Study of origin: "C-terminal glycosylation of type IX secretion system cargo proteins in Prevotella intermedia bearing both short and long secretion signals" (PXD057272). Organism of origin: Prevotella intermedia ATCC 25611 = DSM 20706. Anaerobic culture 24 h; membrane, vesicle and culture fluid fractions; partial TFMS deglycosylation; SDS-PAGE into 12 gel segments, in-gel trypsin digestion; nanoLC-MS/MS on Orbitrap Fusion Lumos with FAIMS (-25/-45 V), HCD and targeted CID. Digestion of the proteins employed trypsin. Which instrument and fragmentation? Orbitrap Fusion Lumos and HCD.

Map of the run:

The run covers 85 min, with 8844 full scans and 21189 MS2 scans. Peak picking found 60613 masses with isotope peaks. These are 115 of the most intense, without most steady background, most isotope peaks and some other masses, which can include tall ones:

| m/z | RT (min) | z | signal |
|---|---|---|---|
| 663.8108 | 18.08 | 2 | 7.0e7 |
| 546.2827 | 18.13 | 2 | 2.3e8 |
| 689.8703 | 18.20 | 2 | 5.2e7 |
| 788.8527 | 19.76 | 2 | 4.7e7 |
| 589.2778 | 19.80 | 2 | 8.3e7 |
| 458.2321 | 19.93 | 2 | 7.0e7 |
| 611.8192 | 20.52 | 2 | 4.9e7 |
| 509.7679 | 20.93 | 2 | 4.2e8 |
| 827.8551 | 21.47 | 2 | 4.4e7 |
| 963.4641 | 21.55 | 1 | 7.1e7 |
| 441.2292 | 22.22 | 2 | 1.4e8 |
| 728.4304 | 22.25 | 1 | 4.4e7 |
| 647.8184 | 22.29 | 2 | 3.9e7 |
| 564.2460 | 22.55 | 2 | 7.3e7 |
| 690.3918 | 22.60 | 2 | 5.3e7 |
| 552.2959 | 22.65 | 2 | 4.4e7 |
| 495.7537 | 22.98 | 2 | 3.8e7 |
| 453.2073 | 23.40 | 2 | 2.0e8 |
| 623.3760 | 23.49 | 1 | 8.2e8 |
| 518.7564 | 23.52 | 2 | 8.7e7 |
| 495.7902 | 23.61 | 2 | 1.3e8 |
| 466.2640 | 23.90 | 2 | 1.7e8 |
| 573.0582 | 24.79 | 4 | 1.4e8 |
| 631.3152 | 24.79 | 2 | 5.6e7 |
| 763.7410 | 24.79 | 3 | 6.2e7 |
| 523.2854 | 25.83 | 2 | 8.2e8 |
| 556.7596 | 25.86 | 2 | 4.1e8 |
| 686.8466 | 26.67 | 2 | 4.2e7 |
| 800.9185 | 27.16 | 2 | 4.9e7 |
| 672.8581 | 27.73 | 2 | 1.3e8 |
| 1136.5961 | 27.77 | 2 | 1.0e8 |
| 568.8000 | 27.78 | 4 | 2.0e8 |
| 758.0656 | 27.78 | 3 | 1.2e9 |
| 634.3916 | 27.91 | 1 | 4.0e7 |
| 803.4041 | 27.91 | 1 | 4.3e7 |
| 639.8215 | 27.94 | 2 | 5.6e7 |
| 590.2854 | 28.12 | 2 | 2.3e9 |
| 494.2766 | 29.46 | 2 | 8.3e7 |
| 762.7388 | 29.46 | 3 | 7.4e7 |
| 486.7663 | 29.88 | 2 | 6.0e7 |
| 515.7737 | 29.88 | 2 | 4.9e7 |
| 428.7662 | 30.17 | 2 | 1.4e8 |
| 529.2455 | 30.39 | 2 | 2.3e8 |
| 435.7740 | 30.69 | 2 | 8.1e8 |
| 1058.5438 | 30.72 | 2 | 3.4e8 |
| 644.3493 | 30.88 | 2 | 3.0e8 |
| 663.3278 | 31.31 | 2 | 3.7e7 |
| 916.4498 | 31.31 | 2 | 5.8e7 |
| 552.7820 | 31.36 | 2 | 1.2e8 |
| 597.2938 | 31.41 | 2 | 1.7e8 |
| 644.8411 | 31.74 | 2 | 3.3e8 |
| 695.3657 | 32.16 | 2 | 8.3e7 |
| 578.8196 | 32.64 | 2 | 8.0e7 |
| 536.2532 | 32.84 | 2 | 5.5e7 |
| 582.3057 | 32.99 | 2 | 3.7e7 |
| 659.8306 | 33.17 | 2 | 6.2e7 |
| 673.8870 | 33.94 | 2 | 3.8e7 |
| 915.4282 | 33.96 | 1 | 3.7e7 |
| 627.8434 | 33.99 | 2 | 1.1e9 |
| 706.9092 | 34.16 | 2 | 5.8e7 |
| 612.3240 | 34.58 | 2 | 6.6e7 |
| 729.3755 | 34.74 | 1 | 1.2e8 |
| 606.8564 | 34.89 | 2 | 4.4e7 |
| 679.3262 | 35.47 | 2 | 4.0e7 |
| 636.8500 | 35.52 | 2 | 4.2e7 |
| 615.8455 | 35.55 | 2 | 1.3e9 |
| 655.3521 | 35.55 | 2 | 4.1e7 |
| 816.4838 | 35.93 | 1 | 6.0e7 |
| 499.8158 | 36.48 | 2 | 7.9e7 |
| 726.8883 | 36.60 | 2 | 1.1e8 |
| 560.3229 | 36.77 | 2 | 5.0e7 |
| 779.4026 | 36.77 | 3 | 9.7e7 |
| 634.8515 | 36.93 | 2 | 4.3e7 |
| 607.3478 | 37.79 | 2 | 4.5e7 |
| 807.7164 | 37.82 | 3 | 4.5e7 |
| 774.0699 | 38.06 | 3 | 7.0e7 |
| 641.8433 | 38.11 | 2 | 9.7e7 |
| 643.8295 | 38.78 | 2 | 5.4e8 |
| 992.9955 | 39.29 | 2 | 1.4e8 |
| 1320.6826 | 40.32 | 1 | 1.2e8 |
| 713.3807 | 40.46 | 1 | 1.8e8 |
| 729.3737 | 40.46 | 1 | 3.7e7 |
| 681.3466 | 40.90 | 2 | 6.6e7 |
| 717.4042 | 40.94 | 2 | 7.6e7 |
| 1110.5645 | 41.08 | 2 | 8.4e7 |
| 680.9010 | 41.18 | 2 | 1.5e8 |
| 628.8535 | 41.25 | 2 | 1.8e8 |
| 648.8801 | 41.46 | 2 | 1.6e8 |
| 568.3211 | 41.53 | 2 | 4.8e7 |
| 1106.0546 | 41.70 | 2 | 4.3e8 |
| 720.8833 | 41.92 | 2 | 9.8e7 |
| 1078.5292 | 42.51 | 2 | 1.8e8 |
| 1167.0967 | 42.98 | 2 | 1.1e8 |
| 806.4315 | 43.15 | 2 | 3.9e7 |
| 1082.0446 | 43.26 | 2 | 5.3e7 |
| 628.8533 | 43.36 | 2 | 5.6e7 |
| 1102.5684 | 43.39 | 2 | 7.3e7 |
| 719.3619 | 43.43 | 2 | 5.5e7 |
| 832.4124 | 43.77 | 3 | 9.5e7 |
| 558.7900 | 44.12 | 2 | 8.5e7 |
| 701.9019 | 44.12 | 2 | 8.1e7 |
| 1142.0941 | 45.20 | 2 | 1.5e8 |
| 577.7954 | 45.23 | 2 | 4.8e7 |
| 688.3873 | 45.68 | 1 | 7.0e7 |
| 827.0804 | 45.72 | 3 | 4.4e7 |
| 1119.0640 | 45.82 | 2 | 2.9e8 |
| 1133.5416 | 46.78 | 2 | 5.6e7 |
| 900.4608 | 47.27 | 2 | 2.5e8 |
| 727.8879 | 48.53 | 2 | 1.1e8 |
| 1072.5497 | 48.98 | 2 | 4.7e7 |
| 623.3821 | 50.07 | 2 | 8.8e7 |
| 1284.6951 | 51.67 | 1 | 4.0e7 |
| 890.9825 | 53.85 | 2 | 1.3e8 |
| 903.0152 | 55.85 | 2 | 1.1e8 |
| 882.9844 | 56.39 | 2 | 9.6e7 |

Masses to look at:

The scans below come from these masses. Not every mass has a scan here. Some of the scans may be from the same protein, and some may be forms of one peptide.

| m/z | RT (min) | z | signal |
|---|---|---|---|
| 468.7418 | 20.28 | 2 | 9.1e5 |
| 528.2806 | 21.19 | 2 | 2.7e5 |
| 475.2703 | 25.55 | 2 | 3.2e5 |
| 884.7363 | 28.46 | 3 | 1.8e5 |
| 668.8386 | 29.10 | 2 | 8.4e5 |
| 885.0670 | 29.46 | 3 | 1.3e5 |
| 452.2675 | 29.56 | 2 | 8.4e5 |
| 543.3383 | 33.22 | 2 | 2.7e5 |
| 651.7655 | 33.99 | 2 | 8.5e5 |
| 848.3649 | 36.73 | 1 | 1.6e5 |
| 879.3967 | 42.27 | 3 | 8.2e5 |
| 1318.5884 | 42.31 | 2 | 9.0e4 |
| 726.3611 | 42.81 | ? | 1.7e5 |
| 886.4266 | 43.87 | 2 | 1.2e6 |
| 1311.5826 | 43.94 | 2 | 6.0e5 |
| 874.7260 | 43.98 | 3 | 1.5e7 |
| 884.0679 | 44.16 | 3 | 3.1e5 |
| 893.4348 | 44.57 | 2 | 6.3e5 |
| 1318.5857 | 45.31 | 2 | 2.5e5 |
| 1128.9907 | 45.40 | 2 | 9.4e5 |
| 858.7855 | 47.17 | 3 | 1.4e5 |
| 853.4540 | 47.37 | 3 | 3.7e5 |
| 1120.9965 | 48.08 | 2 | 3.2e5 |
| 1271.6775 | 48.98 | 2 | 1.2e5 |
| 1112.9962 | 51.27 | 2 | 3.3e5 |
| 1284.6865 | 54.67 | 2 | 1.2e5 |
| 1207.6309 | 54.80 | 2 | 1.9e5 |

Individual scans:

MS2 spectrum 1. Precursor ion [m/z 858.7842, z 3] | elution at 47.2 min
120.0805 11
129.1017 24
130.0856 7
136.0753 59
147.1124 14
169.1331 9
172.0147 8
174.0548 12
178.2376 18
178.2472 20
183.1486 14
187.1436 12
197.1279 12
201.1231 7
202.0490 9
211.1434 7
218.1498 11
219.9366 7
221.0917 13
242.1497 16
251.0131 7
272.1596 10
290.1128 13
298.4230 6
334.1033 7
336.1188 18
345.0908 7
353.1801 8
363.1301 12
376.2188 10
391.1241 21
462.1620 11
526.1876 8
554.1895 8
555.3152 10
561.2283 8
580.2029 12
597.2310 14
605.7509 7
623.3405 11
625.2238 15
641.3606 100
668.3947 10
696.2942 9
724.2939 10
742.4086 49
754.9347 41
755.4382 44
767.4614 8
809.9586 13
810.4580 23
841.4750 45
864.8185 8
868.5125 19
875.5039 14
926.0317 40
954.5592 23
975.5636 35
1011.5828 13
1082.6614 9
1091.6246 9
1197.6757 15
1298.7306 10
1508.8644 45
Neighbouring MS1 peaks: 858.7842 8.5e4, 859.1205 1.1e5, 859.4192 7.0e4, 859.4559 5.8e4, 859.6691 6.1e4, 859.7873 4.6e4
Possible identities:
1. YGDW[Dioxidation]AVTIQPLTDKLVTPPASAAK (0.90)
Fragment assignments:
- 147.1124: y(1)
- 218.1498: y(2)
- 376.2188: y(4)
- 641.3606: y(7)
- 742.4086: y(8)
- 841.4750: y(9)
- 954.5592: y(10)
- 1082.6614: y(11)
- 1197.6757: y(12)
- 1298.7306: y(13)
- 1508.8644: y(15)
- 754.9347: y(15)^2
- 875.5039: y(17)^2
- 926.0317: y(18)^2
- 975.5636: y(19)^2
- 221.0917: b(2)
- 336.1188: b(3)
- 554.1895: b(4)
- 625.2238: b(5)
- 724.2939: b(6)
- 129.1017: y(1)-H2O
- 130.0856: y(1)-NH3
- 201.1231: y(2)-NH3
- 272.1596: y(3)-NH3
- 809.9586: y(16)-H2O^2
- 810.4580: y(16)-NH3^2
- 597.2310: a(5)
- 696.2942: a(6)
- 183.1486: int. PL-CO
- 211.1434: int. PL
- 242.1497: int. IQ
- 290.1128: int. W[Dioxidation]A
- 334.1033: int. DW[Dioxidation]
- 353.1801: int. PPAS
- 391.1241: int. GDW[Dioxidation]
- 462.1620: int. GDW[Dioxidation]A
- 555.3152: int. PLTDK
- 668.3947: int. PLTDKL
- 136.0753: immonium Y
- 755.4382: y(15)^2 M+1

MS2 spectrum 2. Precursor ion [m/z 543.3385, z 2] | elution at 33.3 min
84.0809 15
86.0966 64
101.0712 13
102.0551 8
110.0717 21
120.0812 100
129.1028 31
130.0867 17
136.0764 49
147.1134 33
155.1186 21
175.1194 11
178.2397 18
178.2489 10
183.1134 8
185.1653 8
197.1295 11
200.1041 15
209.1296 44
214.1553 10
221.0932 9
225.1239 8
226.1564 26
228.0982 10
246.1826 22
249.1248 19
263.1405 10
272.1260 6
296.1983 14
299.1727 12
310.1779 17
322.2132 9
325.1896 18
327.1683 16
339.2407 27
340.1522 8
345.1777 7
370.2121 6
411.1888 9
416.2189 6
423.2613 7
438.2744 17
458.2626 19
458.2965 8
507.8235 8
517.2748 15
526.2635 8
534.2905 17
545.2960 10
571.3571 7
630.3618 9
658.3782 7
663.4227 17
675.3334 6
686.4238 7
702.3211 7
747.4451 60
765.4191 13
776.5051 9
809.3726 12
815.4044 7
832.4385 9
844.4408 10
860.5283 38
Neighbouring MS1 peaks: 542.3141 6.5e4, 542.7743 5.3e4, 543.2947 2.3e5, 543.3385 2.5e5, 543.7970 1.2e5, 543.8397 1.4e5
Possible identities:
1. [Delta:H(2)C(2)]-AKLPQVIYK (0.80)
Fragment assignments:
- 147.1134: y(1)
- 310.1779: y(2)
- 423.2613: y(3)
- 747.4451: y(6)
- 860.5283: y(7)
- 226.1564: b(2)
- 339.2407: b(3)
- 663.4227: b(6)
- 776.5051: b(7)
- 129.1028: y(1)-H2O
- 130.0867: y(1)-NH3
- 209.1296: b(2)-NH3
- 322.2132: b(3)-NH3
- 325.1896: int. PQV
- 438.2744: int. LPQV
- 84.0809: immonium K-NH3
- 86.0966: immonium L/I
- 101.0712: immonium Q
- 136.0764: immonium Y

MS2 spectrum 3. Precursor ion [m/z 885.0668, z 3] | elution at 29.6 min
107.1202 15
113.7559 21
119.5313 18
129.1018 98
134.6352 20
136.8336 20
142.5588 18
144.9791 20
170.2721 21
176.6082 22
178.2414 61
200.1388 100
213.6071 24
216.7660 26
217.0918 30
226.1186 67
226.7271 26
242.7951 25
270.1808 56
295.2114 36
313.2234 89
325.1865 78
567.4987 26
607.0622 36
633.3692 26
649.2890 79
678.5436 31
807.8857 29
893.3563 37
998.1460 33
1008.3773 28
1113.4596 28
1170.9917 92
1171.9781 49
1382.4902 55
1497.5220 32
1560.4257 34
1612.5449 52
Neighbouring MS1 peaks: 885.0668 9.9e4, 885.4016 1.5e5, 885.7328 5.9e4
Possible identities:
1. AKLPQVIYKDN[Deamidated]SGDDDEDSGNSER (0.85)
Fragment assignments:
- 649.2890: y(6)
- 893.3563: y(8)
- 1008.3773: y(9)
- 1382.4902: y(13)
- 1497.5220: y(14)
- 1612.5449: y(15)
- 1170.9917: y(21)^2
- 200.1388: b(2)
- 313.2234: b(3)
- 1113.4596: y(20)-H2O^2
- 295.2114: b(3)-H2O
- 226.1186: int. PQ
- 325.1865: int. PQV

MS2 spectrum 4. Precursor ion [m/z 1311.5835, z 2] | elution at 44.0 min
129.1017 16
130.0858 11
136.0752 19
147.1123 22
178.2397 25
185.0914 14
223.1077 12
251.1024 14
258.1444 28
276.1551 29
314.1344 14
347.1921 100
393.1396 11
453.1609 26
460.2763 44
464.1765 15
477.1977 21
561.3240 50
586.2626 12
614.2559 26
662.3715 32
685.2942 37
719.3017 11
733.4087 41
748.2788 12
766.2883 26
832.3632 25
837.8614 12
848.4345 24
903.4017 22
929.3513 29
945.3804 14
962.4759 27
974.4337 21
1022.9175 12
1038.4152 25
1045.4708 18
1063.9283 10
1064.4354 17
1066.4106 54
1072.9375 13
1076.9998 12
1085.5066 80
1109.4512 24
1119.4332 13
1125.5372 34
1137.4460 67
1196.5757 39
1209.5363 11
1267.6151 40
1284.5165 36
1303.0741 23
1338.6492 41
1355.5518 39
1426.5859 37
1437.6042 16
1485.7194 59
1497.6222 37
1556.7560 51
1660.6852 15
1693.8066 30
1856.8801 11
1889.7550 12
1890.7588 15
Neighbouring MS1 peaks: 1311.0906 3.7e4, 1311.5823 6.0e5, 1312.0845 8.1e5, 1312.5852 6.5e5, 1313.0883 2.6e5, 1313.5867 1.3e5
Possible identities:
1. YSSDPSEYHAFAAAYNDATTIAEK (0.99)
Fragment assignments:
- 147.1123: y(1)
- 276.1551: y(2)
- 347.1921: y(3)
- 460.2763: y(4)
- 561.3240: y(5)
- 662.3715: y(6)
- 733.4087: y(7)
- 848.4345: y(8)
- 962.4759: y(9)
- 1125.5372: y(10)
- 1196.5757: y(11)
- 1267.6151: y(12)
- 1338.6492: y(13)
- 1485.7194: y(14)
- 1556.7560: y(15)
- 1693.8066: y(16)
- 1856.8801: y(17)
- 1085.5066: y(20)^2
- 251.1024: b(2)
- 453.1609: b(4)
- 766.2883: b(7)
- 929.3513: b(8)
- 1066.4106: b(9)
- 1137.4460: b(10)
- 1284.5165: b(11)
- 1355.5518: b(12)
- 1426.5859: b(13)
- 1497.6222: b(14)
- 1660.6852: b(15)
- 1889.7550: b(17)
- 945.3804: b(17)^2
- 129.1017: y(1)-H2O
- 130.0858: y(1)-NH3
- 258.1444: y(2)-H2O
- 1076.9998: y(20)-NH3^2
- 748.2788: b(7)-H2O
- 1119.4332: b(10)-H2O
- 1022.9175: b(19)-NH3^2
- 1072.9375: b(20)-H2O^2
- 223.1077: a(2)
- 1038.4152: a(9)
- 1109.4512: a(10)
- 1303.0741: precursor-NH3^2
- 185.0914: int. PS
- 314.1344: int. PSE
- 393.1396: int. YND
- 464.1765: int. AYND
- 477.1977: int. PSEY
- 614.2559: int. PSEYH
- 685.2942: int. PSEYHA
- 136.0752: immonium Y
- 1890.7588: b(17) M+1

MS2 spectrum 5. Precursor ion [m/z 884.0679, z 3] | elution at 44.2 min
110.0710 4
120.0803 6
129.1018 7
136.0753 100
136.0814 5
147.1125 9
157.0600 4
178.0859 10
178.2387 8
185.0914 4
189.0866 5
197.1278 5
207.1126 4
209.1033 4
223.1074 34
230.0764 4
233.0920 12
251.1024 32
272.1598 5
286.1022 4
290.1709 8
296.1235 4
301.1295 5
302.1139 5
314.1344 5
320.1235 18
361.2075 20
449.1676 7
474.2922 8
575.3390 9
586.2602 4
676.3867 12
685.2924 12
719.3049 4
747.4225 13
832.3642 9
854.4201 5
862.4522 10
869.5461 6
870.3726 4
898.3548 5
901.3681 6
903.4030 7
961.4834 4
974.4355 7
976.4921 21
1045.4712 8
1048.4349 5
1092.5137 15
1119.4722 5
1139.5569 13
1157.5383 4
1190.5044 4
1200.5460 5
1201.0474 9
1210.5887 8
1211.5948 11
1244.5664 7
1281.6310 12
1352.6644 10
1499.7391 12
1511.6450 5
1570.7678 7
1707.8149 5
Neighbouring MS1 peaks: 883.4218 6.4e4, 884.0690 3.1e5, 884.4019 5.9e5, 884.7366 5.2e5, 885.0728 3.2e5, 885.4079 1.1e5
Possible identities: no reliable match

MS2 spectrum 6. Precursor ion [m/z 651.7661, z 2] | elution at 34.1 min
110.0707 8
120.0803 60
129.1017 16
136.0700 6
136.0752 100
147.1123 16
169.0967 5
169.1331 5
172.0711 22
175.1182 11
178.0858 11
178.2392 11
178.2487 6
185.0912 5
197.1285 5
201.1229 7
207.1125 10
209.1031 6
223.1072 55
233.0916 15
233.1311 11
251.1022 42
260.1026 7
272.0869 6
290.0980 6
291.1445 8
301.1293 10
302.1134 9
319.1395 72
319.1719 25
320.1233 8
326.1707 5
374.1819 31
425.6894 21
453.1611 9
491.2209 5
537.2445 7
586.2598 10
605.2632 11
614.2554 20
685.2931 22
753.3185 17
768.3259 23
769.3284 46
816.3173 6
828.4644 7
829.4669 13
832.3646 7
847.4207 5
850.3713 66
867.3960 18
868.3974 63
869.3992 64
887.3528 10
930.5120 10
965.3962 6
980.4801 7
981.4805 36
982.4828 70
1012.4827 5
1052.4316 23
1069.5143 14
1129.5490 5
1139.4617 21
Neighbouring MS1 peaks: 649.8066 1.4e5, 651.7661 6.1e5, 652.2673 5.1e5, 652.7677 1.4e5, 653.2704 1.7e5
Relative to scan 4, the neutral mass is about 1319.63 Da lighter. Shared peaks include that scan's b(2) and b(4). Moved by the same mass, divided by the ion's charge: that scan's y(16) to 374.1819 (y(3) here), y(17) to 537.2445 (y(4) here), y(20)^2 to 425.6894 (y(7)^2 here).
Possible identities:
1. YSSDPSEYHAF (0.99)
Fragment assignments:
- 374.1819: y(3)
- 537.2445: y(4)
- 753.3185: y(6)
- 850.3713: y(7)
- 425.6894: y(7)^2
- 965.3962: y(8)
- 1052.4316: y(9)
- 1139.4617: y(10)
- 251.1022: b(2)
- 453.1611: b(4)
- 832.3646: y(7)-H2O
- 233.0916: b(2)-H2O
- 320.1233: b(3)-H2O
- 223.1072: a(2)
- 272.0869: int. SSD-H2O
- 290.0980: int. SSD
- 614.2554: int. PSEYH
- 685.2931: int. PSEYHA
- 110.0707: immonium H
- 120.0803: immonium F
- 136.0752: immonium Y

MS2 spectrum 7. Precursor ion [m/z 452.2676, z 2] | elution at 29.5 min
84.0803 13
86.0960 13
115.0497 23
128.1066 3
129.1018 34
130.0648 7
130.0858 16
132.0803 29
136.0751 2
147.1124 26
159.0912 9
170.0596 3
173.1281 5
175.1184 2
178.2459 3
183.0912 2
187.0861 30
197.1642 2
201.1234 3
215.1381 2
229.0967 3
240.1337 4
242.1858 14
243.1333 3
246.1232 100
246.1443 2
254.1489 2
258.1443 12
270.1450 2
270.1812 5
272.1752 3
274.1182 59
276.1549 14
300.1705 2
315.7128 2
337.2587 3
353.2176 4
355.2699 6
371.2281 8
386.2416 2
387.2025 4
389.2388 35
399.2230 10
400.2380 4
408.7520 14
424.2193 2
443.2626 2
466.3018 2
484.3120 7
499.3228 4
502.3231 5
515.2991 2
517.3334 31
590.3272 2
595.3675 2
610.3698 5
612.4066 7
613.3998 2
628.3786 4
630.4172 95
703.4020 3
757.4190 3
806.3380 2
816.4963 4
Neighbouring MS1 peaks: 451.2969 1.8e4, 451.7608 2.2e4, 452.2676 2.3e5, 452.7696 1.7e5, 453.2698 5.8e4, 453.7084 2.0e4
Possible identities:
1. SWLKLEK (0.99)
Fragment assignments:
- 147.1124: y(1)
- 276.1549: y(2)
- 389.2388: y(3)
- 517.3334: y(4)
- 630.4172: y(5)
- 315.7128: y(5)^2
- 816.4963: y(6)
- 408.7520: y(6)^2
- 274.1182: b(2)
- 387.2025: b(3)
- 515.2991: b(4)
- 628.3786: b(5)
- 757.4190: b(6)
- 129.1018: y(1)-H2O
- 130.0858: y(1)-NH3
- 258.1443: y(2)-H2O
- 371.2281: y(3)-H2O
- 499.3228: y(4)-H2O
- 612.4066: y(5)-H2O
- 400.2380: y(6)-NH3^2
- 610.3698: b(5)-H2O
- 246.1232: a(2)
- 443.2626: precursor-H2O^2
- 215.1381: int. LE-CO
- 242.1858: int. LK
- 243.1333: int. LE
- 272.1752: int. WL-CO
- 300.1705: int. WL
- 355.2699: int. LKL
- 484.3120: int. LKLE
- 84.0803: immonium K-NH3
- 86.0960: immonium L/I
- 159.0912: immonium W

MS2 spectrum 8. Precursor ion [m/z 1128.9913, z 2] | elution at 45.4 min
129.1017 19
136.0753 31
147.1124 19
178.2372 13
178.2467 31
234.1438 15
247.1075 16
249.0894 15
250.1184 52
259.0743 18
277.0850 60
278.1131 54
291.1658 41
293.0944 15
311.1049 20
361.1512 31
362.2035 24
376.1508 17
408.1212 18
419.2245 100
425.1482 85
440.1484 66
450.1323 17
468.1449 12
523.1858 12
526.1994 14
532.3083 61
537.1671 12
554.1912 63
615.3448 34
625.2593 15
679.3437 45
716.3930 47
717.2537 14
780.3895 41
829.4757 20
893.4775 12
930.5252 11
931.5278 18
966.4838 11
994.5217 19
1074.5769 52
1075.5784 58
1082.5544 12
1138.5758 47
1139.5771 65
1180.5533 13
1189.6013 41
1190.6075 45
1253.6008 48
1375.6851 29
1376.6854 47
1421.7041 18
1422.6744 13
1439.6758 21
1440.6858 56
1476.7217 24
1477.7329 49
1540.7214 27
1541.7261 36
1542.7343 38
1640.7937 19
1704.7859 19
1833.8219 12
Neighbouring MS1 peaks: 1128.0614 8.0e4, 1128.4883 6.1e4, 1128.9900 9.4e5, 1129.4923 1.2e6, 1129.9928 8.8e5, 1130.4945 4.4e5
Possible identities:
1. NYM[Oxidation]EYTWDGSTLTM[Oxidation]LGAGSK (0.99)
Fragment assignments:
- 147.1124: y(1)
- 234.1438: y(2)
- 291.1658: y(3)
- 362.2035: y(4)
- 419.2245: y(5)
- 532.3083: y(6)
- 679.3437: y(7)
- 780.3895: y(8)
- 893.4775: y(9)
- 994.5217: y(10)
- 1138.5758: y(12)
- 1253.6008: y(13)
- 1439.6758: y(14)
- 1540.7214: y(15)
- 278.1131: b(2)
- 425.1482: b(3)
- 554.1912: b(4)
- 717.2537: b(5)
- 129.1017: y(1)-H2O
- 615.3448: y(7)-CH4SO
- 716.3930: y(8)-CH4SO
- 829.4757: y(9)-CH4SO
- 930.5252: y(10)-CH4SO
- 1074.5769: y(12)-CH4SO
- 1189.6013: y(13)-CH4SO
- 1375.6851: y(14)-CH4SO
- 1476.7217: y(15)-CH4SO
- 361.1512: b(3)-CH4SO
- 408.1212: b(3)-NH3
- 537.1671: b(4)-NH3
- 250.1184: a(2)
- 526.1994: a(4)
- 249.0894: int. TM[Oxidation]
- 259.0743: int. M[Oxidation]E-H2O
- 277.0850: int. M[Oxidation]E
- 311.1049: int. YM[Oxidation]
- 440.1484: int. YM[Oxidation]E
- 136.0753: immonium Y
- 1075.5784: y(12)-CH4SO M+1
- 1139.5771: y(12) M+1
- 1190.6075: y(13)-CH4SO M+1
- 1376.6854: y(14)-CH4SO M+1
- 1541.7261: y(15) M+1
- 1542.7343: y(15) M+2

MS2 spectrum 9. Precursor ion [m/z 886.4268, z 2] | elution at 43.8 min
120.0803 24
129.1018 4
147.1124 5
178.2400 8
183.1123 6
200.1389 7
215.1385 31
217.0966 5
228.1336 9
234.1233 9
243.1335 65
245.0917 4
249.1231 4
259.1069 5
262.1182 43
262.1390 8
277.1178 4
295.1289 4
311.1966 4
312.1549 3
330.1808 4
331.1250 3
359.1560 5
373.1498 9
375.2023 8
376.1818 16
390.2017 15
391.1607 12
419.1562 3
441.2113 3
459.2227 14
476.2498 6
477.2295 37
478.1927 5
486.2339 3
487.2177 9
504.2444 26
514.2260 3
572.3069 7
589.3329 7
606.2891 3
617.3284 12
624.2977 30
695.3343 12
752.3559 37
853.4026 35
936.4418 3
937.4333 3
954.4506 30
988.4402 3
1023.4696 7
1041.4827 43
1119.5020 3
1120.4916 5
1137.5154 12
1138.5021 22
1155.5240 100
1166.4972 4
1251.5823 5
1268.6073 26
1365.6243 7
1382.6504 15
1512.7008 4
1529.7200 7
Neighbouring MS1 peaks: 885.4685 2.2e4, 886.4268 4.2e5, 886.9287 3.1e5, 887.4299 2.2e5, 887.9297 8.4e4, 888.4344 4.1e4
Possible identities:
1. LEFNINSTTGAFTNDK (0.99)
Fragment assignments:
- 147.1124: y(1)
- 262.1390: y(2)
- 376.1818: y(3)
- 477.2295: y(4)
- 624.2977: y(5)
- 695.3343: y(6)
- 752.3559: y(7)
- 853.4026: y(8)
- 954.4506: y(9)
- 1041.4827: y(10)
- 1155.5240: y(11)
- 1268.6073: y(12)
- 1382.6504: y(13)
- 1529.7200: y(14)
- 243.1335: b(2)
- 390.2017: b(3)
- 504.2444: b(4)
- 617.3284: b(5)
- 129.1018: y(1)-H2O
- 359.1560: y(3)-NH3
- 459.2227: y(4)-H2O
- 606.2891: y(5)-H2O
- 936.4418: y(9)-H2O
- 1023.4696: y(10)-H2O
- 1137.5154: y(11)-H2O
- 1138.5021: y(11)-NH3
- 1251.5823: y(12)-NH3
- 1365.6243: y(13)-NH3
- 1512.7008: y(14)-NH3
- 486.2339: b(4)-H2O
- 487.2177: b(4)-NH3
- 215.1385: a(2)
- 476.2498: a(4)
- 589.3329: a(5)
- 200.1389: int. NI-CO
- 228.1336: int. NI
- 234.1233: int. FN-CO
- 249.1231: int. FT
- 259.1069: int. EF-H2O
- 262.1182: int. FN
- 277.1178: int. EF
- 331.1250: int. TND
- 373.1498: int. EFN-H2O
- 375.2023: int. FNI
- 391.1607: int. EFN
- 478.1927: int. FTND
- 120.0803: immonium F

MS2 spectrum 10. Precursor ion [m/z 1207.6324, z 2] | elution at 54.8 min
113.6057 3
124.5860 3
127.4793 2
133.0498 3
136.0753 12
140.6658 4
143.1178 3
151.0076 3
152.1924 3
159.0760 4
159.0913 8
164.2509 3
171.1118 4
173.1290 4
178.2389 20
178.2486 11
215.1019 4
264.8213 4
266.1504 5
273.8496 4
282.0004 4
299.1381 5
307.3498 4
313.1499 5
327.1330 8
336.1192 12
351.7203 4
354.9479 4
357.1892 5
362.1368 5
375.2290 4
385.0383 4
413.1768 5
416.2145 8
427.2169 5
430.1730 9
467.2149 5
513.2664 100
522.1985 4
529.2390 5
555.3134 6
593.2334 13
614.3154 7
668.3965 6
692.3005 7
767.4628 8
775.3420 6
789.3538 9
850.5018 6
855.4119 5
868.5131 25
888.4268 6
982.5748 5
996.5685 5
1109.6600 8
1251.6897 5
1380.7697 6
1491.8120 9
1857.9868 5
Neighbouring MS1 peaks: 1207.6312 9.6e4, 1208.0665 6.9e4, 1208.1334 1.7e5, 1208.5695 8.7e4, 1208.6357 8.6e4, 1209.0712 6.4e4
Possible identities:
1. YGDWAVTIQPLTDKLVTPPASAA (0.90)
Fragment assignments:
- 416.2145: y(5)
- 513.2664: y(6)
- 614.3154: y(7)
- 1380.7697: y(14)
- 336.1192: b(3)
- 522.1985: b(4)
- 593.2334: b(5)
- 692.3005: b(6)
- 1491.8120: y(15)-NH3
- 775.3420: b(7)-H2O
- 888.4268: b(8)-H2O
- 143.1178: int. AV-CO
- 159.0760: int. AS
- 171.1118: int. AV
- 266.1504: int. PPA
- 357.1892: int. WAV
- 427.2169: int. PLTD
- 430.1730: int. GDWA
- 555.3134: int. PLTDK
- 668.3965: int. PLTDKL
- 136.0753: immonium Y
- 159.0913: immonium W

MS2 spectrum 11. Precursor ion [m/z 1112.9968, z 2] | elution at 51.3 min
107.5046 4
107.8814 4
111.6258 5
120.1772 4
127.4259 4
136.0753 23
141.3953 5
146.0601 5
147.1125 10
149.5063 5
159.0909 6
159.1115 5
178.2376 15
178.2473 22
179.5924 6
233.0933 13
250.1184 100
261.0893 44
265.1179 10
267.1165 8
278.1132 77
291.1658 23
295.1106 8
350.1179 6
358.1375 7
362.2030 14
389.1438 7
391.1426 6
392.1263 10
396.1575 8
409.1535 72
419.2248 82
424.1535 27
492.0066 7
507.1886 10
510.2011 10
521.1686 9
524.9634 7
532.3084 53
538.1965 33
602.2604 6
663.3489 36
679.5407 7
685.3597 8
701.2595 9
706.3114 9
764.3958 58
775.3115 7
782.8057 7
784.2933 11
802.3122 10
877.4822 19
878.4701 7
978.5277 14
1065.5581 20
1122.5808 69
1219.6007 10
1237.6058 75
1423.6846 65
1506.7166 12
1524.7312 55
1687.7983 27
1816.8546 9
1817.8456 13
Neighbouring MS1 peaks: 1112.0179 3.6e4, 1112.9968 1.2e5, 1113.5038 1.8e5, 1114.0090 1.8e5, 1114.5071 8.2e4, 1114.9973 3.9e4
Compared with scan 8, the neutral mass is about 31.99 Da lighter. The peaks in common include that scan's b(2), y(1), y(3), y(4), y(5) and y(6).
Possible identities:
1. NYMEYTWDGSTLTMLGAGSK (0.99)
Fragment assignments:
- 147.1125: y(1)
- 291.1658: y(3)
- 362.2030: y(4)
- 419.2248: y(5)
- 532.3084: y(6)
- 663.3489: y(7)
- 764.3958: y(8)
- 877.4822: y(9)
- 978.5277: y(10)
- 1065.5581: y(11)
- 1122.5808: y(12)
- 1237.6058: y(13)
- 1423.6846: y(14)
- 1524.7312: y(15)
- 1687.7983: y(16)
- 1816.8546: y(17)
- 278.1132: b(2)
- 409.1535: b(3)
- 538.1965: b(4)
- 701.2595: b(5)
- 802.3122: b(6)
- 1219.6007: y(13)-H2O
- 1506.7166: y(15)-H2O
- 261.0893: b(2)-NH3
- 391.1426: b(3)-H2O
- 392.1263: b(3)-NH3
- 521.1686: b(4)-NH3
- 784.2933: b(6)-H2O
- 250.1184: a(2)
- 510.2011: a(4)
- 233.0933: int. TM
- 265.1179: int. YT
- 267.1165: int. YM-CO
- 295.1106: int. YM
- 424.1535: int. YME
- 136.0753: immonium Y
- 159.0909: immonium W
- 1817.8456: y(17) M+1

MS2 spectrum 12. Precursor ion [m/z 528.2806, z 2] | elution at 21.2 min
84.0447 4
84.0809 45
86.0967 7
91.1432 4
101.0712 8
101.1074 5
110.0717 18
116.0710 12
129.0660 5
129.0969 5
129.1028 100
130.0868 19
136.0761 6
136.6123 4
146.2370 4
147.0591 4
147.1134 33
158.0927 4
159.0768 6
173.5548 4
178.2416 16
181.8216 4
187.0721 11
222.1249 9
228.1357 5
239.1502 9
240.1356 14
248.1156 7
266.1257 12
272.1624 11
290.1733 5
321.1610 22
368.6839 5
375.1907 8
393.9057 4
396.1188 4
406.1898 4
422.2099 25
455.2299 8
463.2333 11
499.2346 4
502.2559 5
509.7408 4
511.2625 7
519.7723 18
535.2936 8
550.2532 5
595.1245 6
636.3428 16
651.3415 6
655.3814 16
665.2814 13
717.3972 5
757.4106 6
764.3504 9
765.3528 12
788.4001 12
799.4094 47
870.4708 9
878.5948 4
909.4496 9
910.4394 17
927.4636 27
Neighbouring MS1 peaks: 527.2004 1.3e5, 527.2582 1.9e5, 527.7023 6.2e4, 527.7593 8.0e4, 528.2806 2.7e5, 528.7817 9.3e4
Possible identities:
1. KQYTLTC[Propionamide]K (0.90)
Fragment assignments:
- 147.1134: y(1)
- 321.1610: y(2)
- 422.2099: y(3)
- 535.2936: y(4)
- 636.3428: y(5)
- 799.4094: y(6)
- 927.4636: y(7)
- 909.4496: b(7)
- 455.2299: b(7)^2
- 129.1028: y(1)-H2O
- 130.0868: y(1)-NH3
- 910.4394: y(7)-NH3
- 239.1502: b(2)-H2O
- 240.1356: b(2)-NH3
- 717.3972: b(6)-H2O
- 101.1074: a(1)
- 519.7723: precursor-NH3^2
- 84.0447: immonium Q-NH3
- 84.0809: immonium K-NH3
- 86.0967: immonium L/I
- 101.0712: immonium Q
- 136.0761: immonium Y

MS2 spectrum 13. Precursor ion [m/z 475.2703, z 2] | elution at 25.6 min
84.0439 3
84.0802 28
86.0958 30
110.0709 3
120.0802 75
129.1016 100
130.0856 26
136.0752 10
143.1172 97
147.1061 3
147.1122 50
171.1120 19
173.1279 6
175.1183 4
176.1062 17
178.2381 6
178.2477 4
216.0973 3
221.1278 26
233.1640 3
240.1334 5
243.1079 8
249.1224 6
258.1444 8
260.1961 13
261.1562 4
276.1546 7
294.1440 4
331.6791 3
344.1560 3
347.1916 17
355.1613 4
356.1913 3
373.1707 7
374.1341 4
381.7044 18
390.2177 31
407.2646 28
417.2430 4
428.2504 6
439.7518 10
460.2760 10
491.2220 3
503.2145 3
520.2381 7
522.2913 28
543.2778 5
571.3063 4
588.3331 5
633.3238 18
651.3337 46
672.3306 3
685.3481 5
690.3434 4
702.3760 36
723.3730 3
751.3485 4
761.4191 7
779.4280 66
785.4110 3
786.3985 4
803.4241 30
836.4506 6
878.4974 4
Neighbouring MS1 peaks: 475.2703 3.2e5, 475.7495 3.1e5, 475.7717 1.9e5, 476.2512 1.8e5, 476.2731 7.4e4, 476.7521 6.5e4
Possible identities:
1. AVKEDFLK (0.99)
Fragment assignments:
- 147.1122: y(1)
- 260.1961: y(2)
- 407.2646: y(3)
- 522.2913: y(4)
- 651.3337: y(5)
- 779.4280: y(6)
- 390.2177: y(6)^2
- 878.4974: y(7)
- 439.7518: y(7)^2
- 171.1120: b(2)
- 428.2504: b(4)
- 543.2778: b(5)
- 690.3434: b(6)
- 803.4241: b(7)
- 129.1016: y(1)-H2O
- 130.0856: y(1)-NH3
- 633.3238: y(5)-H2O
- 761.4191: y(6)-H2O
- 381.7044: y(6)-NH3^2
- 672.3306: b(6)-H2O
- 785.4110: b(7)-H2O
- 786.3985: b(7)-NH3
- 143.1172: a(2)
- 240.1334: int. KE-H2O
- 258.1444: int. KE
- 355.1613: int. KED-H2O
- 373.1707: int. KED
- 520.2381: int. KEDF
- 84.0439: immonium E-H2O
- 84.0802: immonium K-NH3
- 86.0958: immonium L/I
- 120.0802: immonium F

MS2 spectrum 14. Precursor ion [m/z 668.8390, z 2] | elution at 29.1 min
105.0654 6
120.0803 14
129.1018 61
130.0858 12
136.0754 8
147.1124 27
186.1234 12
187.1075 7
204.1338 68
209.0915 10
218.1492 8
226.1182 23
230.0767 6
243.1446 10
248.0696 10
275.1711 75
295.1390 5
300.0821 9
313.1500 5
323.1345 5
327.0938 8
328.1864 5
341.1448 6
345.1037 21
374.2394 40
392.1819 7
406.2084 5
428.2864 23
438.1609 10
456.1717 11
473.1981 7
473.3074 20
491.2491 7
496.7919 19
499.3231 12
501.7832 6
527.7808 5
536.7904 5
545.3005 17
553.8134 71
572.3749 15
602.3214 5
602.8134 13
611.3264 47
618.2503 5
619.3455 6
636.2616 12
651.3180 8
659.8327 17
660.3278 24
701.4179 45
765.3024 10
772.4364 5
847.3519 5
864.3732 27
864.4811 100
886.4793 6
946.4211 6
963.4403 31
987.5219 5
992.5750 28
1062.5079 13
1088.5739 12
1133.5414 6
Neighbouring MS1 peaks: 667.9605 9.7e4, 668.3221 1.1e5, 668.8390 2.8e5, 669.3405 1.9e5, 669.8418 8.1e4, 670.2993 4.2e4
Possible identities:
1. DN[Deamidated]NKYEVVVAGK (0.75)
2. DNN[Deamidated]KYEVVVAGK (0.25)
Fragment assignments for the leading candidate:
- 147.1124: y(1)
- 204.1338: y(2)
- 275.1711: y(3)
- 374.2394: y(4)
- 473.3074: y(5)
- 572.3749: y(6)
- 701.4179: y(7)
- 864.4811: y(8)
- 992.5750: y(9)
- 496.7919: y(9)^2
- 553.8134: y(10)^2
- 611.3264: y(11)^2
- 345.1037: b(3)
- 473.1981: b(4)
- 636.2616: b(5)
- 765.3024: b(6)
- 864.3732: b(7)
- 963.4403: b(8)
- 1062.5079: b(9)
- 1133.5414: b(10)
- 129.1018: y(1)-H2O
- 130.0858: y(1)-NH3
- 186.1234: y(2)-H2O
- 187.1075: y(2)-NH3
- 545.3005: y(10)-NH3^2
- 602.3214: y(11)-H2O^2
- 602.8134: y(11)-NH3^2
- 327.0938: b(3)-H2O
- 456.1717: b(4)-NH3
- 618.2503: b(5)-H2O
- 847.3519: b(7)-NH3
- 946.4211: b(8)-NH3
- 659.8327: precursor-H2O^2
- 660.3278: precursor-NH3^2
- 230.0767: int. N[Deamidated]N
- 243.1446: int. NK
- 328.1864: int. EVV
- 392.1819: int. YEV
- 406.2084: int. NKY
- 491.2491: int. YEVV
- 136.0754: immonium Y

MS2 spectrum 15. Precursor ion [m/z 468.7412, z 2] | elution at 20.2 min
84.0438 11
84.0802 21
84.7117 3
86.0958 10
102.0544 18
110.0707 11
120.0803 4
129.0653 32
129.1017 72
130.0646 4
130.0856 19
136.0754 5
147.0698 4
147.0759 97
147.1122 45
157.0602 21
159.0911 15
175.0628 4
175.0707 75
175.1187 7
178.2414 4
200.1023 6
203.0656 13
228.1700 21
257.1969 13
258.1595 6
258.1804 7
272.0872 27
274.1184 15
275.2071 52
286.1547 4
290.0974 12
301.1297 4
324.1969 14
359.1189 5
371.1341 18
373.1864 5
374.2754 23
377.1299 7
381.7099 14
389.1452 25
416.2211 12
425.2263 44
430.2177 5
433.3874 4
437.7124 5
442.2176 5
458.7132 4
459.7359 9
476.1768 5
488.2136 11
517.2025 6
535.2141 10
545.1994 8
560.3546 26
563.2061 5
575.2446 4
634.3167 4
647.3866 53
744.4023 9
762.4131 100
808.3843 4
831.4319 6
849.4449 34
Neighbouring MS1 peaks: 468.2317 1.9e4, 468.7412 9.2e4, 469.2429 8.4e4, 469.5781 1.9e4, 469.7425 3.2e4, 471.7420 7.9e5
Possible identities:
1. SSDSWVKK (0.99)
Fragment assignments:
- 147.1122: y(1)
- 275.2071: y(2)
- 374.2754: y(3)
- 560.3546: y(4)
- 647.3866: y(5)
- 324.1969: y(5)^2
- 762.4131: y(6)
- 381.7099: y(6)^2
- 849.4449: y(7)
- 425.2263: y(7)^2
- 175.0707: b(2)
- 290.0974: b(3)
- 377.1299: b(4)
- 563.2061: b(5)
- 129.1017: y(1)-H2O
- 130.0856: y(1)-NH3
- 257.1969: y(2)-H2O
- 258.1804: y(2)-NH3
- 744.4023: y(6)-H2O
- 831.4319: y(7)-H2O
- 416.2211: y(7)-H2O^2
- 157.0602: b(2)-H2O
- 272.0872: b(3)-H2O
- 359.1189: b(4)-H2O
- 545.1994: b(5)-H2O
- 147.0759: a(2)
- 535.2141: a(5)
- 459.7359: precursor-H2O^2
- 203.0656: int. SD
- 228.1700: int. VK
- 258.1595: int. WV-CO
- 274.1184: int. SW
- 286.1547: int. WV
- 371.1341: int. DSW-H2O
- 373.1864: int. SWV
- 389.1452: int. DSW
- 476.1768: int. SDSW
- 488.2136: int. DSWV
- 84.0802: immonium K-NH3
- 159.0911: immonium W

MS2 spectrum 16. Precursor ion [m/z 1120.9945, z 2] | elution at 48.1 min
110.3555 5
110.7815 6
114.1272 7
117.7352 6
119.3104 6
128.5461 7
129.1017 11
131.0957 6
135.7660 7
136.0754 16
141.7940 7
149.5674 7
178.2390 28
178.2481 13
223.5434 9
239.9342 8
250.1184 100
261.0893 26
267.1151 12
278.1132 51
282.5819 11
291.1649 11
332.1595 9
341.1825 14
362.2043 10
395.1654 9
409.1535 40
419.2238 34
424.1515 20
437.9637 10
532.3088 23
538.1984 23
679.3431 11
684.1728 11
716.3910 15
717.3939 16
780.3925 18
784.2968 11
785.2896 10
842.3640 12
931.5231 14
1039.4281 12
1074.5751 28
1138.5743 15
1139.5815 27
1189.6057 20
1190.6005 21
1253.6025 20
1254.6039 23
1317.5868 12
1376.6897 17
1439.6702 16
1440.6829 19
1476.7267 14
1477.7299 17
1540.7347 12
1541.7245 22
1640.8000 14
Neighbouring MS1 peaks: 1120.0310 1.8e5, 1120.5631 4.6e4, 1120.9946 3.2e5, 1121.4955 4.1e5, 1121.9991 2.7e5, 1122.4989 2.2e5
Compared with scan 8, this peptide measures about 15.99 Da lighter. Recurring here: that scan's y(5), y(6), y(7), y(8), y(12), y(13), y(14) and y(15). Moved by the same mass: scan 8's b(3) to 409.1535, b(4) to 538.1984.
Possible identities:
1. NYMEYTWDGSTLTM[Oxidation]LGAGSK (0.99)
Fragment assignments:
- 291.1649: y(3)
- 362.2043: y(4)
- 419.2238: y(5)
- 532.3088: y(6)
- 679.3431: y(7)
- 780.3925: y(8)
- 1138.5743: y(12)
- 1253.6025: y(13)
- 1439.6702: y(14)
- 1540.7347: y(15)
- 278.1132: b(2)
- 409.1535: b(3)
- 538.1984: b(4)
- 129.1017: y(1)-H2O
- 716.3910: y(8)-CH4SO
- 1074.5751: y(12)-CH4SO
- 1189.6057: y(13)-CH4SO
- 1476.7267: y(15)-CH4SO
- 261.0893: b(2)-NH3
- 784.2968: b(6)-H2O
- 250.1184: a(2)
- 424.1515: int. YME
- 136.0754: immonium Y
- 1190.6005: y(13)-CH4SO M+1
- 1254.6039: y(13) M+1
- 1440.6829: y(14) M+1
- 1477.7299: y(15)-CH4SO M+1

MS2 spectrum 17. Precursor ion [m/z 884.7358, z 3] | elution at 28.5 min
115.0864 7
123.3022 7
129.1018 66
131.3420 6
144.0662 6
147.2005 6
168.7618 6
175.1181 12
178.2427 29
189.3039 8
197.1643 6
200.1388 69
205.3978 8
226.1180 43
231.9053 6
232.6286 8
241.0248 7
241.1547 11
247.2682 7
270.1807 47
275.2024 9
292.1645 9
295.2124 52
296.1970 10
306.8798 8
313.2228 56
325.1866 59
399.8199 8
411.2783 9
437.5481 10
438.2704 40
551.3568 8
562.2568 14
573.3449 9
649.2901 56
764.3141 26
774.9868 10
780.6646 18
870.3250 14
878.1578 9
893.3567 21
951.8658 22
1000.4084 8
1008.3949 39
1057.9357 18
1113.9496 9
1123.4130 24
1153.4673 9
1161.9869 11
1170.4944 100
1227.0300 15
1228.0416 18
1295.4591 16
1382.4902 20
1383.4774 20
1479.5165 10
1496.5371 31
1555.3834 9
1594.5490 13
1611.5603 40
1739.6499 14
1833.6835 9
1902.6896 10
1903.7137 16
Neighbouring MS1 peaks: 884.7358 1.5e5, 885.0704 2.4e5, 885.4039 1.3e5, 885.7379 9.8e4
Compared with scan 3, the neutral mass is about 0.99 Da lighter. The peaks in common include that scan's b(2), b(3), y(6), y(8), y(9) and y(13). Shifted by that mass, divided by the ion's charge: scan 3's y(14) to 1496.5371, y(15) to 1611.5603, y(21)^2 to 1170.4944.
Possible identities:
1. AKLPQVIYKDNSGDDDEDSGNSER (0.99)
Fragment assignments:
- 175.1181: y(1)
- 562.2568: y(5)
- 649.2901: y(6)
- 764.3141: y(7)
- 893.3567: y(8)
- 1008.3949: y(9)
- 1123.4130: y(10)
- 1295.4591: y(12)
- 1382.4902: y(13)
- 1496.5371: y(14)
- 1611.5603: y(15)
- 1739.6499: y(16)
- 870.3250: y(16)^2
- 951.8658: y(17)^2
- 1057.9357: y(19)^2
- 1170.4944: y(21)^2
- 780.6646: y(21)^3
- 1227.0300: y(22)^2
- 200.1388: b(2)
- 313.2228: b(3)
- 1479.5165: y(14)-NH3
- 1594.5490: y(15)-NH3
- 1161.9869: y(21)-NH3^2
- 295.2124: b(3)-H2O
- 296.1970: b(3)-NH3
- 226.1180: int. PQ
- 292.1645: int. YK
- 325.1866: int. PQV
- 438.2704: int. LPQV

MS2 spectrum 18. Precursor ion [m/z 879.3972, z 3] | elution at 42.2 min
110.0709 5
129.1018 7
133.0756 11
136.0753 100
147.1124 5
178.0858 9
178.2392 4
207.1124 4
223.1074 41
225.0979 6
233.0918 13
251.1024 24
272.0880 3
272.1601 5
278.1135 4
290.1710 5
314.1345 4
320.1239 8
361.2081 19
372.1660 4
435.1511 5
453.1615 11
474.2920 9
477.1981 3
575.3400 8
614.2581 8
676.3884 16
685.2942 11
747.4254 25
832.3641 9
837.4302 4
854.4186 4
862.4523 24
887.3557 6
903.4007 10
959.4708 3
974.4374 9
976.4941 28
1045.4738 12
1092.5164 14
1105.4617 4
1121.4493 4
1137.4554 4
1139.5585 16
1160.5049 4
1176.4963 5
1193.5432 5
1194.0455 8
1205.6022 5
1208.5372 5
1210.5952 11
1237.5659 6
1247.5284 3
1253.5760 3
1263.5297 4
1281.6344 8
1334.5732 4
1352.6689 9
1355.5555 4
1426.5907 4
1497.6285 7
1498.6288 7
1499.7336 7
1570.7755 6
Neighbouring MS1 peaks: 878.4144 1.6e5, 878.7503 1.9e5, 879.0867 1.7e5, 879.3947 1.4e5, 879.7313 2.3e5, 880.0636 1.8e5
Against scan 4, this peptide measures about 14.02 Da heavier. Shared peaks include scan 4's b(2), b(4), b(10), b(12), b(13), b(14) and y(1). Moved by the same mass: scan 4's y(2) to 290.1710, y(3) to 361.2081, y(4) to 474.2920, y(5) to 575.3400, y(6) to 676.3884.
Possible identities:
1. YSSDPSEYHAFAAAYNDATTIAE[Methyl]K (0.90)
Fragment assignments:
- 147.1124: y(1)
- 290.1710: y(2)
- 361.2081: y(3)
- 474.2920: y(4)
- 575.3400: y(5)
- 676.3884: y(6)
- 747.4254: y(7)
- 862.4523: y(8)
- 976.4941: y(9)
- 1139.5585: y(10)
- 1210.5952: y(11)
- 1281.6344: y(12)
- 1352.6689: y(13)
- 1499.7336: y(14)
- 1570.7755: y(15)
- 854.4186: y(16)^2
- 1092.5164: y(20)^2
- 1193.5432: y(22)^2
- 251.1024: b(2)
- 453.1615: b(4)
- 1137.4554: b(10)
- 1355.5555: b(12)
- 1426.5907: b(13)
- 1497.6285: b(14)
- 129.1018: y(1)-H2O
- 272.1601: y(2)-H2O
- 959.4708: y(9)-NH3
- 233.0918: b(2)-H2O
- 320.1239: b(3)-H2O
- 435.1511: b(4)-H2O
- 223.1074: a(2)
- 278.1135: int. YN
- 314.1345: int. PSE
- 372.1660: int. YHA
- 477.1981: int. PSEY
- 614.2581: int. PSEYH
- 685.2942: int. PSEYHA
- 110.0709: immonium H
- 136.0753: immonium Y
- 1194.0455: y(22)^2 M+1
- 1498.6288: b(14) M+1

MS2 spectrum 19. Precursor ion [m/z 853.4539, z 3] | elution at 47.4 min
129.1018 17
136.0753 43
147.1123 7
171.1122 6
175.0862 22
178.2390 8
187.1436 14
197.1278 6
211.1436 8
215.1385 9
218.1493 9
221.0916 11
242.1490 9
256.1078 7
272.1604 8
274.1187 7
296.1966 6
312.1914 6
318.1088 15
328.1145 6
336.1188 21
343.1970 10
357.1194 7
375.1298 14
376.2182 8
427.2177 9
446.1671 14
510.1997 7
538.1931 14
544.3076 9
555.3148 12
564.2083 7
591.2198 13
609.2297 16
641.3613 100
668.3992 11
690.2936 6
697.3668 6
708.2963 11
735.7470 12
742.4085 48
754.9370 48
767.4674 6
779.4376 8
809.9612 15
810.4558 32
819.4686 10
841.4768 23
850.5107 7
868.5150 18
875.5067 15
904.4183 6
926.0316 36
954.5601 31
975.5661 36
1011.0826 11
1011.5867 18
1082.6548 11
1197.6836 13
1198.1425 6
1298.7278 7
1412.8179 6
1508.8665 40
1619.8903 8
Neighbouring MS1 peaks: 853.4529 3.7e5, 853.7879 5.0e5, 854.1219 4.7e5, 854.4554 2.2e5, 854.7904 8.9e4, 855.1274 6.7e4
Compared with scan 1, the neutral mass is about 15.99 Da lighter. The peaks in common include scan 1's y(11), y(12), y(13), y(15), y(15)^2, y(17)^2, y(18)^2 and y(19)^2. Shifted by that mass: that scan's b(4) to 538.1931, b(5) to 609.2297, b(6) to 708.2963.
Possible identities:
1. YGDW[Oxidation]AVTIQPLTDKLVTPPASAAK (0.90)
Fragment assignments:
- 147.1123: y(1)
- 218.1493: y(2)
- 376.2182: y(4)
- 544.3076: y(6)
- 641.3613: y(7)
- 742.4085: y(8)
- 841.4768: y(9)
- 954.5601: y(10)
- 1082.6548: y(11)
- 1197.6836: y(12)
- 1298.7278: y(13)
- 1508.8665: y(15)
- 754.9370: y(15)^2
- 875.5067: y(17)^2
- 926.0316: y(18)^2
- 975.5661: y(19)^2
- 1011.0826: y(20)^2
- 1198.1425: y(23)^2
- 221.0916: b(2)
- 336.1188: b(3)
- 538.1931: b(4)
- 609.2297: b(5)
- 708.2963: b(6)
- 129.1018: y(1)-H2O
- 272.1604: y(3)-NH3
- 1619.8903: y(16)-NH3
- 809.9612: y(16)-H2O^2
- 810.4558: y(16)-NH3^2
- 318.1088: b(3)-H2O
- 591.2198: b(5)-H2O
- 690.2936: b(6)-H2O
- 904.4183: b(8)-H2O
- 510.1997: a(4)
- 171.1122: int. AV
- 187.1436: int. TI-CO
- 197.1278: int. TI-H2O
- 211.1436: int. PL
- 215.1385: int. TI
- 242.1490: int. IQ
- 274.1187: int. W[Oxidation]A
- 312.1914: int. PLT
- 343.1970: int. TIQ
- 375.1298: int. GDW[Oxidation]
- 427.2177: int. PLTD
- 446.1671: int. GDW[Oxidation]A
- 555.3148: int. PLTDK
- 668.3992: int. PLTDKL
- 136.0753: immonium Y
- 1011.5867: y(20)^2 M+1

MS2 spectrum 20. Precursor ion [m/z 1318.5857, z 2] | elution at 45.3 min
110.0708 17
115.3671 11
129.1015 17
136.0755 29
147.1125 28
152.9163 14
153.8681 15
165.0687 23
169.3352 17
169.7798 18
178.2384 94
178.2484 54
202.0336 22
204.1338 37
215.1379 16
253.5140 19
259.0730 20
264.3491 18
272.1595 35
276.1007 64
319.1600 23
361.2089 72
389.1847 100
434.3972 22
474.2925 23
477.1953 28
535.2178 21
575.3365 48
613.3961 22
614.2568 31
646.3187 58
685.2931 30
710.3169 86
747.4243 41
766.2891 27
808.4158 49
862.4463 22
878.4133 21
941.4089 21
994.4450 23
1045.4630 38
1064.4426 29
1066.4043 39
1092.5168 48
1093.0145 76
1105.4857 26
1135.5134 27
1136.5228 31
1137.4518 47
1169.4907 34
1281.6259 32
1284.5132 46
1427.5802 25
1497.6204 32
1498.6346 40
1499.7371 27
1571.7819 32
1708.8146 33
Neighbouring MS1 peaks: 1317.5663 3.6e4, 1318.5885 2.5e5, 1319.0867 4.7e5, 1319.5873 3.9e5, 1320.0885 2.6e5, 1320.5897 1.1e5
The same neutral mass as scan 18, in a different charge state, but 3 min later. Shared peaks include that scan's y(3), y(4), y(5), y(7), y(8), y(12), y(14) and y(20)^2.
Possible identities:
1. YSSDPSEYHAFAAAYNDATTIAE[Methyl]K (0.90)
Fragment assignments:
- 147.1125: y(1)
- 361.2089: y(3)
- 474.2925: y(4)
- 575.3365: y(5)
- 747.4243: y(7)
- 862.4463: y(8)
- 1281.6259: y(12)
- 1499.7371: y(14)
- 1092.5168: y(20)^2
- 766.2891: b(7)
- 1066.4043: b(9)
- 1137.4518: b(10)
- 1284.5132: b(11)
- 1497.6204: b(14)
- 129.1015: y(1)-H2O
- 272.1595: y(2)-H2O
- 477.1953: int. PSEY
- 614.2568: int. PSEYH
- 685.2931: int. PSEYHA
- 110.0708: immonium H
- 136.0755: immonium Y
- 1093.0145: y(20)^2 M+1
- 1498.6346: b(14) M+1

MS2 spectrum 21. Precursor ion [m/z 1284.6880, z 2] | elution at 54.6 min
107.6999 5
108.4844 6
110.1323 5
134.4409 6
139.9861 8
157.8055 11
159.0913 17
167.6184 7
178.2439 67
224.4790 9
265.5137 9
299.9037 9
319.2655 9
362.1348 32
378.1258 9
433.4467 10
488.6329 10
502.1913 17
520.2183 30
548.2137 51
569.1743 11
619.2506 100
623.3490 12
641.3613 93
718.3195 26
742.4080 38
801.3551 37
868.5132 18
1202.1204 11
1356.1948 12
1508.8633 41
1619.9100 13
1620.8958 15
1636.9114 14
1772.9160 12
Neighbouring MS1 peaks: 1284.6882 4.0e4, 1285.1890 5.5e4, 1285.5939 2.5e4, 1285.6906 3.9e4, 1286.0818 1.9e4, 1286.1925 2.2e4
Possible identities:
1. [Delta:H(2)C(2)]-YGDWAVTIQPLTDKLVTPPASAAK (0.40)
Fragment assignments:
- 641.3613: y(7)
- 742.4080: y(8)
- 1508.8633: y(15)
- 1636.9114: y(16)
- 362.1348: b(3)
- 548.2137: b(4)
- 619.2506: b(5)
- 718.3195: b(6)
- 623.3490: y(7)-H2O
- 1619.9100: y(16)-NH3
- 801.3551: b(7)-H2O
- 520.2183: a(4)
- 159.0913: immonium W

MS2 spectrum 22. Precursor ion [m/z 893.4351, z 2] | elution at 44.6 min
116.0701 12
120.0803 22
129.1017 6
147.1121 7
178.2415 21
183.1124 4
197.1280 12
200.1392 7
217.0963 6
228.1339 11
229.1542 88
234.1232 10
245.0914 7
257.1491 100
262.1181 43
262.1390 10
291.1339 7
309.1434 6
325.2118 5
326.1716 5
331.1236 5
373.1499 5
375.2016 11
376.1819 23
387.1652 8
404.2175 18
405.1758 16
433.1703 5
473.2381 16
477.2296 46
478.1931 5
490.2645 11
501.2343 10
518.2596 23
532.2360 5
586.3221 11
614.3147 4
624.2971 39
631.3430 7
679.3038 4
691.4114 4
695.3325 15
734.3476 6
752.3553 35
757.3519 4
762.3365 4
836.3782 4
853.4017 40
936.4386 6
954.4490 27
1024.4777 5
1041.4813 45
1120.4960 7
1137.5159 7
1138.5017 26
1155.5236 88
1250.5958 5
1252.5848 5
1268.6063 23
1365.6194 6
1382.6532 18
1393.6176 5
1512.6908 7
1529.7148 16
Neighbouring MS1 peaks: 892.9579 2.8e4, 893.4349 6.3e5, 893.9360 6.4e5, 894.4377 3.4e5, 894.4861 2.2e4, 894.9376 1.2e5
Compared with scan 9, this peptide measures about 14.02 Da heavier. Shared peaks include scan 9's y(7), y(8), y(9), y(10), y(11), y(12), y(13) and y(14). Shifted by that mass: that scan's b(2) to 257.1491, b(3) to 404.2175, b(4) to 518.2596, b(5) to 631.3430.
Possible identities:
1. LE[Methyl]FNINSTTGAFTNDK (0.90)
Fragment assignments:
- 147.1121: y(1)
- 262.1390: y(2)
- 376.1819: y(3)
- 477.2296: y(4)
- 624.2971: y(5)
- 695.3325: y(6)
- 752.3553: y(7)
- 853.4017: y(8)
- 954.4490: y(9)
- 1041.4813: y(10)
- 1155.5236: y(11)
- 1268.6063: y(12)
- 1382.6532: y(13)
- 1529.7148: y(14)
- 257.1491: b(2)
- 404.2175: b(3)
- 518.2596: b(4)
- 631.3430: b(5)
- 129.1017: y(1)-H2O
- 734.3476: y(7)-H2O
- 836.3782: y(8)-NH3
- 936.4386: y(9)-H2O
- 1137.5159: y(11)-H2O
- 1138.5017: y(11)-NH3
- 1250.5958: y(12)-H2O
- 1365.6194: y(13)-NH3
- 1512.6908: y(14)-NH3
- 501.2343: b(4)-NH3
- 614.3147: b(5)-NH3
- 229.1542: a(2)
- 490.2645: a(4)
- 200.1392: int. NI-CO
- 228.1339: int. NI
- 234.1232: int. FN-CO
- 262.1181: int. FN
- 291.1339: int. E[Methyl]F
- 331.1236: int. TND
- 375.2016: int. FNI
- 387.1652: int. E[Methyl]FN-H2O
- 405.1758: int. E[Methyl]FN
- 478.1931: int. FTND
- 120.0803: immonium F

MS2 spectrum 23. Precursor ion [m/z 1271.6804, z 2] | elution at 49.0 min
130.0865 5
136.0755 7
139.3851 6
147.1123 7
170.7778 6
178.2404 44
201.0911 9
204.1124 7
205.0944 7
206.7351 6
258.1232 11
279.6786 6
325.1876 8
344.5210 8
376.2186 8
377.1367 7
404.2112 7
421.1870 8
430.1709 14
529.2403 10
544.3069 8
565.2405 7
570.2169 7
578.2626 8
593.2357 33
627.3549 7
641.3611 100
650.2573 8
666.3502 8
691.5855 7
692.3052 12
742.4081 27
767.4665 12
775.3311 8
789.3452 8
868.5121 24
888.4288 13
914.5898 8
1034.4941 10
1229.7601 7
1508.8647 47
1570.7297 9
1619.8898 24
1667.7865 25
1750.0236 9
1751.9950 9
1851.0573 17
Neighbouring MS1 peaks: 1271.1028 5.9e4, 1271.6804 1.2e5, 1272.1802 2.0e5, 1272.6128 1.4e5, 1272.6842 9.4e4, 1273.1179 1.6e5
Compared with scan 19, this peptide measures about 15.99 Da lighter. The peaks in common include scan 19's y(1), y(4), y(6), y(7), y(8) and y(15). Moved by the same mass: scan 19's b(5) to 593.2357, b(6) to 692.3052.
Possible identities:
1. YGDWAVTIQPLTDKLVTPPASAAK (0.90)
Fragment assignments:
- 147.1123: y(1)
- 376.2186: y(4)
- 544.3069: y(6)
- 641.3611: y(7)
- 742.4081: y(8)
- 1508.8647: y(15)
- 1750.0236: y(17)
- 1851.0573: y(18)
- 593.2357: b(5)
- 692.3052: b(6)
- 1034.4941: b(9)
- 130.0865: y(1)-NH3
- 1619.8898: y(16)-NH3
- 888.4288: b(8)-H2O
- 565.2405: a(5)
- 258.1232: int. WA
- 430.1709: int. GDWA
- 136.0755: immonium Y

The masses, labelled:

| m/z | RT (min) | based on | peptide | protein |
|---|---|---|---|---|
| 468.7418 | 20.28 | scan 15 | SSDSWVKK | Uncharacterized protein (A0A2A6EH55) |
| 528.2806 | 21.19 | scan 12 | KQYTLTC[Propionamide]K | Uncharacterized protein (A0A2A6EH55) |
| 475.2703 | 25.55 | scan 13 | AVKEDFLK | Uncharacterized protein (A0A2A6EH55) |
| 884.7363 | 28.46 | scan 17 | AKLPQVIYKDNSGDDDEDSGNSER | Uncharacterized protein (A0A2A6EH55) |
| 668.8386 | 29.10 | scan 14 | DN[Deamidated]NKYEVVVAGK (site uncertain) | Uncharacterized protein (A0A2A6EH55) |
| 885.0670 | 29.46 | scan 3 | AKLPQVIYKDN[Deamidated]SGDDDEDSGNSER | Uncharacterized protein (A0A2A6EH55) |
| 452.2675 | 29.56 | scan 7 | SWLKLEK | Uncharacterized protein (A0A2A6EH55) |
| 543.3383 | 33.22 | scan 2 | [Delta:H(2)C(2)]-AKLPQVIYK (uncertain) | Uncharacterized protein (A0A2A6EH55), if the peptide is right |
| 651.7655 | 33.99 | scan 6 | YSSDPSEYHAF | Uncharacterized protein (A0A2A6EH55) |
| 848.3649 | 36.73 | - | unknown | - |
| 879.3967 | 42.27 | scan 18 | YSSDPSEYHAFAAAYNDATTIAE[Methyl]K | Uncharacterized protein (A0A2A6EH55) |
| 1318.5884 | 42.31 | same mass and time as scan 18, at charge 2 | YSSDPSEYHAFAAAYNDATTIAE[Methyl]K | Uncharacterized protein (A0A2A6EH55) |
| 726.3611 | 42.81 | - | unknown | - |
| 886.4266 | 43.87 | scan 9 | LEFNINSTTGAFTNDK | Uncharacterized protein (A0A2A6EH55) |
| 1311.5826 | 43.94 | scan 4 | YSSDPSEYHAFAAAYNDATTIAEK | Uncharacterized protein (A0A2A6EH55) |
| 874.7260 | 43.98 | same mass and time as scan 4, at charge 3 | YSSDPSEYHAFAAAYNDATTIAEK | Uncharacterized protein (A0A2A6EH55) |
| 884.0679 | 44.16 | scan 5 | unknown | - |
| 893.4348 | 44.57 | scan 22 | LE[Methyl]FNINSTTGAFTNDK | Uncharacterized protein (A0A2A6EH55) |
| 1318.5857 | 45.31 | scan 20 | YSSDPSEYHAFAAAYNDATTIAE[Methyl]K | Uncharacterized protein (A0A2A6EH55) |
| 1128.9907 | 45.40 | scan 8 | NYM[Oxidation]EYTWDGSTLTM[Oxidation]LGAGSK | Uncharacterized protein (A0A2A6EH55) |
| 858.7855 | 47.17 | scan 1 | YGDW[Dioxidation]AVTIQPLTDKLVTPPASAAK | Uncharacterized protein (A0A2A6EH55) |
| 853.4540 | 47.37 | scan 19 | YGDW[Oxidation]AVTIQPLTDKLVTPPASAAK | Uncharacterized protein (A0A2A6EH55) |
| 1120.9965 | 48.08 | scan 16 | NYMEYTWDGSTLTM[Oxidation]LGAGSK | Uncharacterized protein (A0A2A6EH55) |
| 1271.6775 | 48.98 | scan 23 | YGDWAVTIQPLTDKLVTPPASAAK | Uncharacterized protein (A0A2A6EH55) |
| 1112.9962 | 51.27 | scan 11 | NYMEYTWDGSTLTMLGAGSK | Uncharacterized protein (A0A2A6EH55) |
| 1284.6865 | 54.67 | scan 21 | [Delta:H(2)C(2)]-YGDWAVTIQPLTDKLVTPPASAAK (only a guess) | Uncharacterized protein (A0A2A6EH55), if the peptide is right |
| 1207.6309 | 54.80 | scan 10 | YGDWAVTIQPLTDKLVTPPASAA | Uncharacterized protein (A0A2A6EH55) |

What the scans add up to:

- Scans 1, 3, 4, 6, 7, 8, 9, 10, 11, 12, 13, 14, 15, 16, 17, 18, 19, 20, 22 and 23: 12 peptides of Uncharacterized protein (CLI71_03805, A0A2A6EH55). These scans cover residues 36-43, 81-87, 95-118, 129-160, 177-208 and 261-308 of its 519 residues. Scans 2 and 21 may belong here too.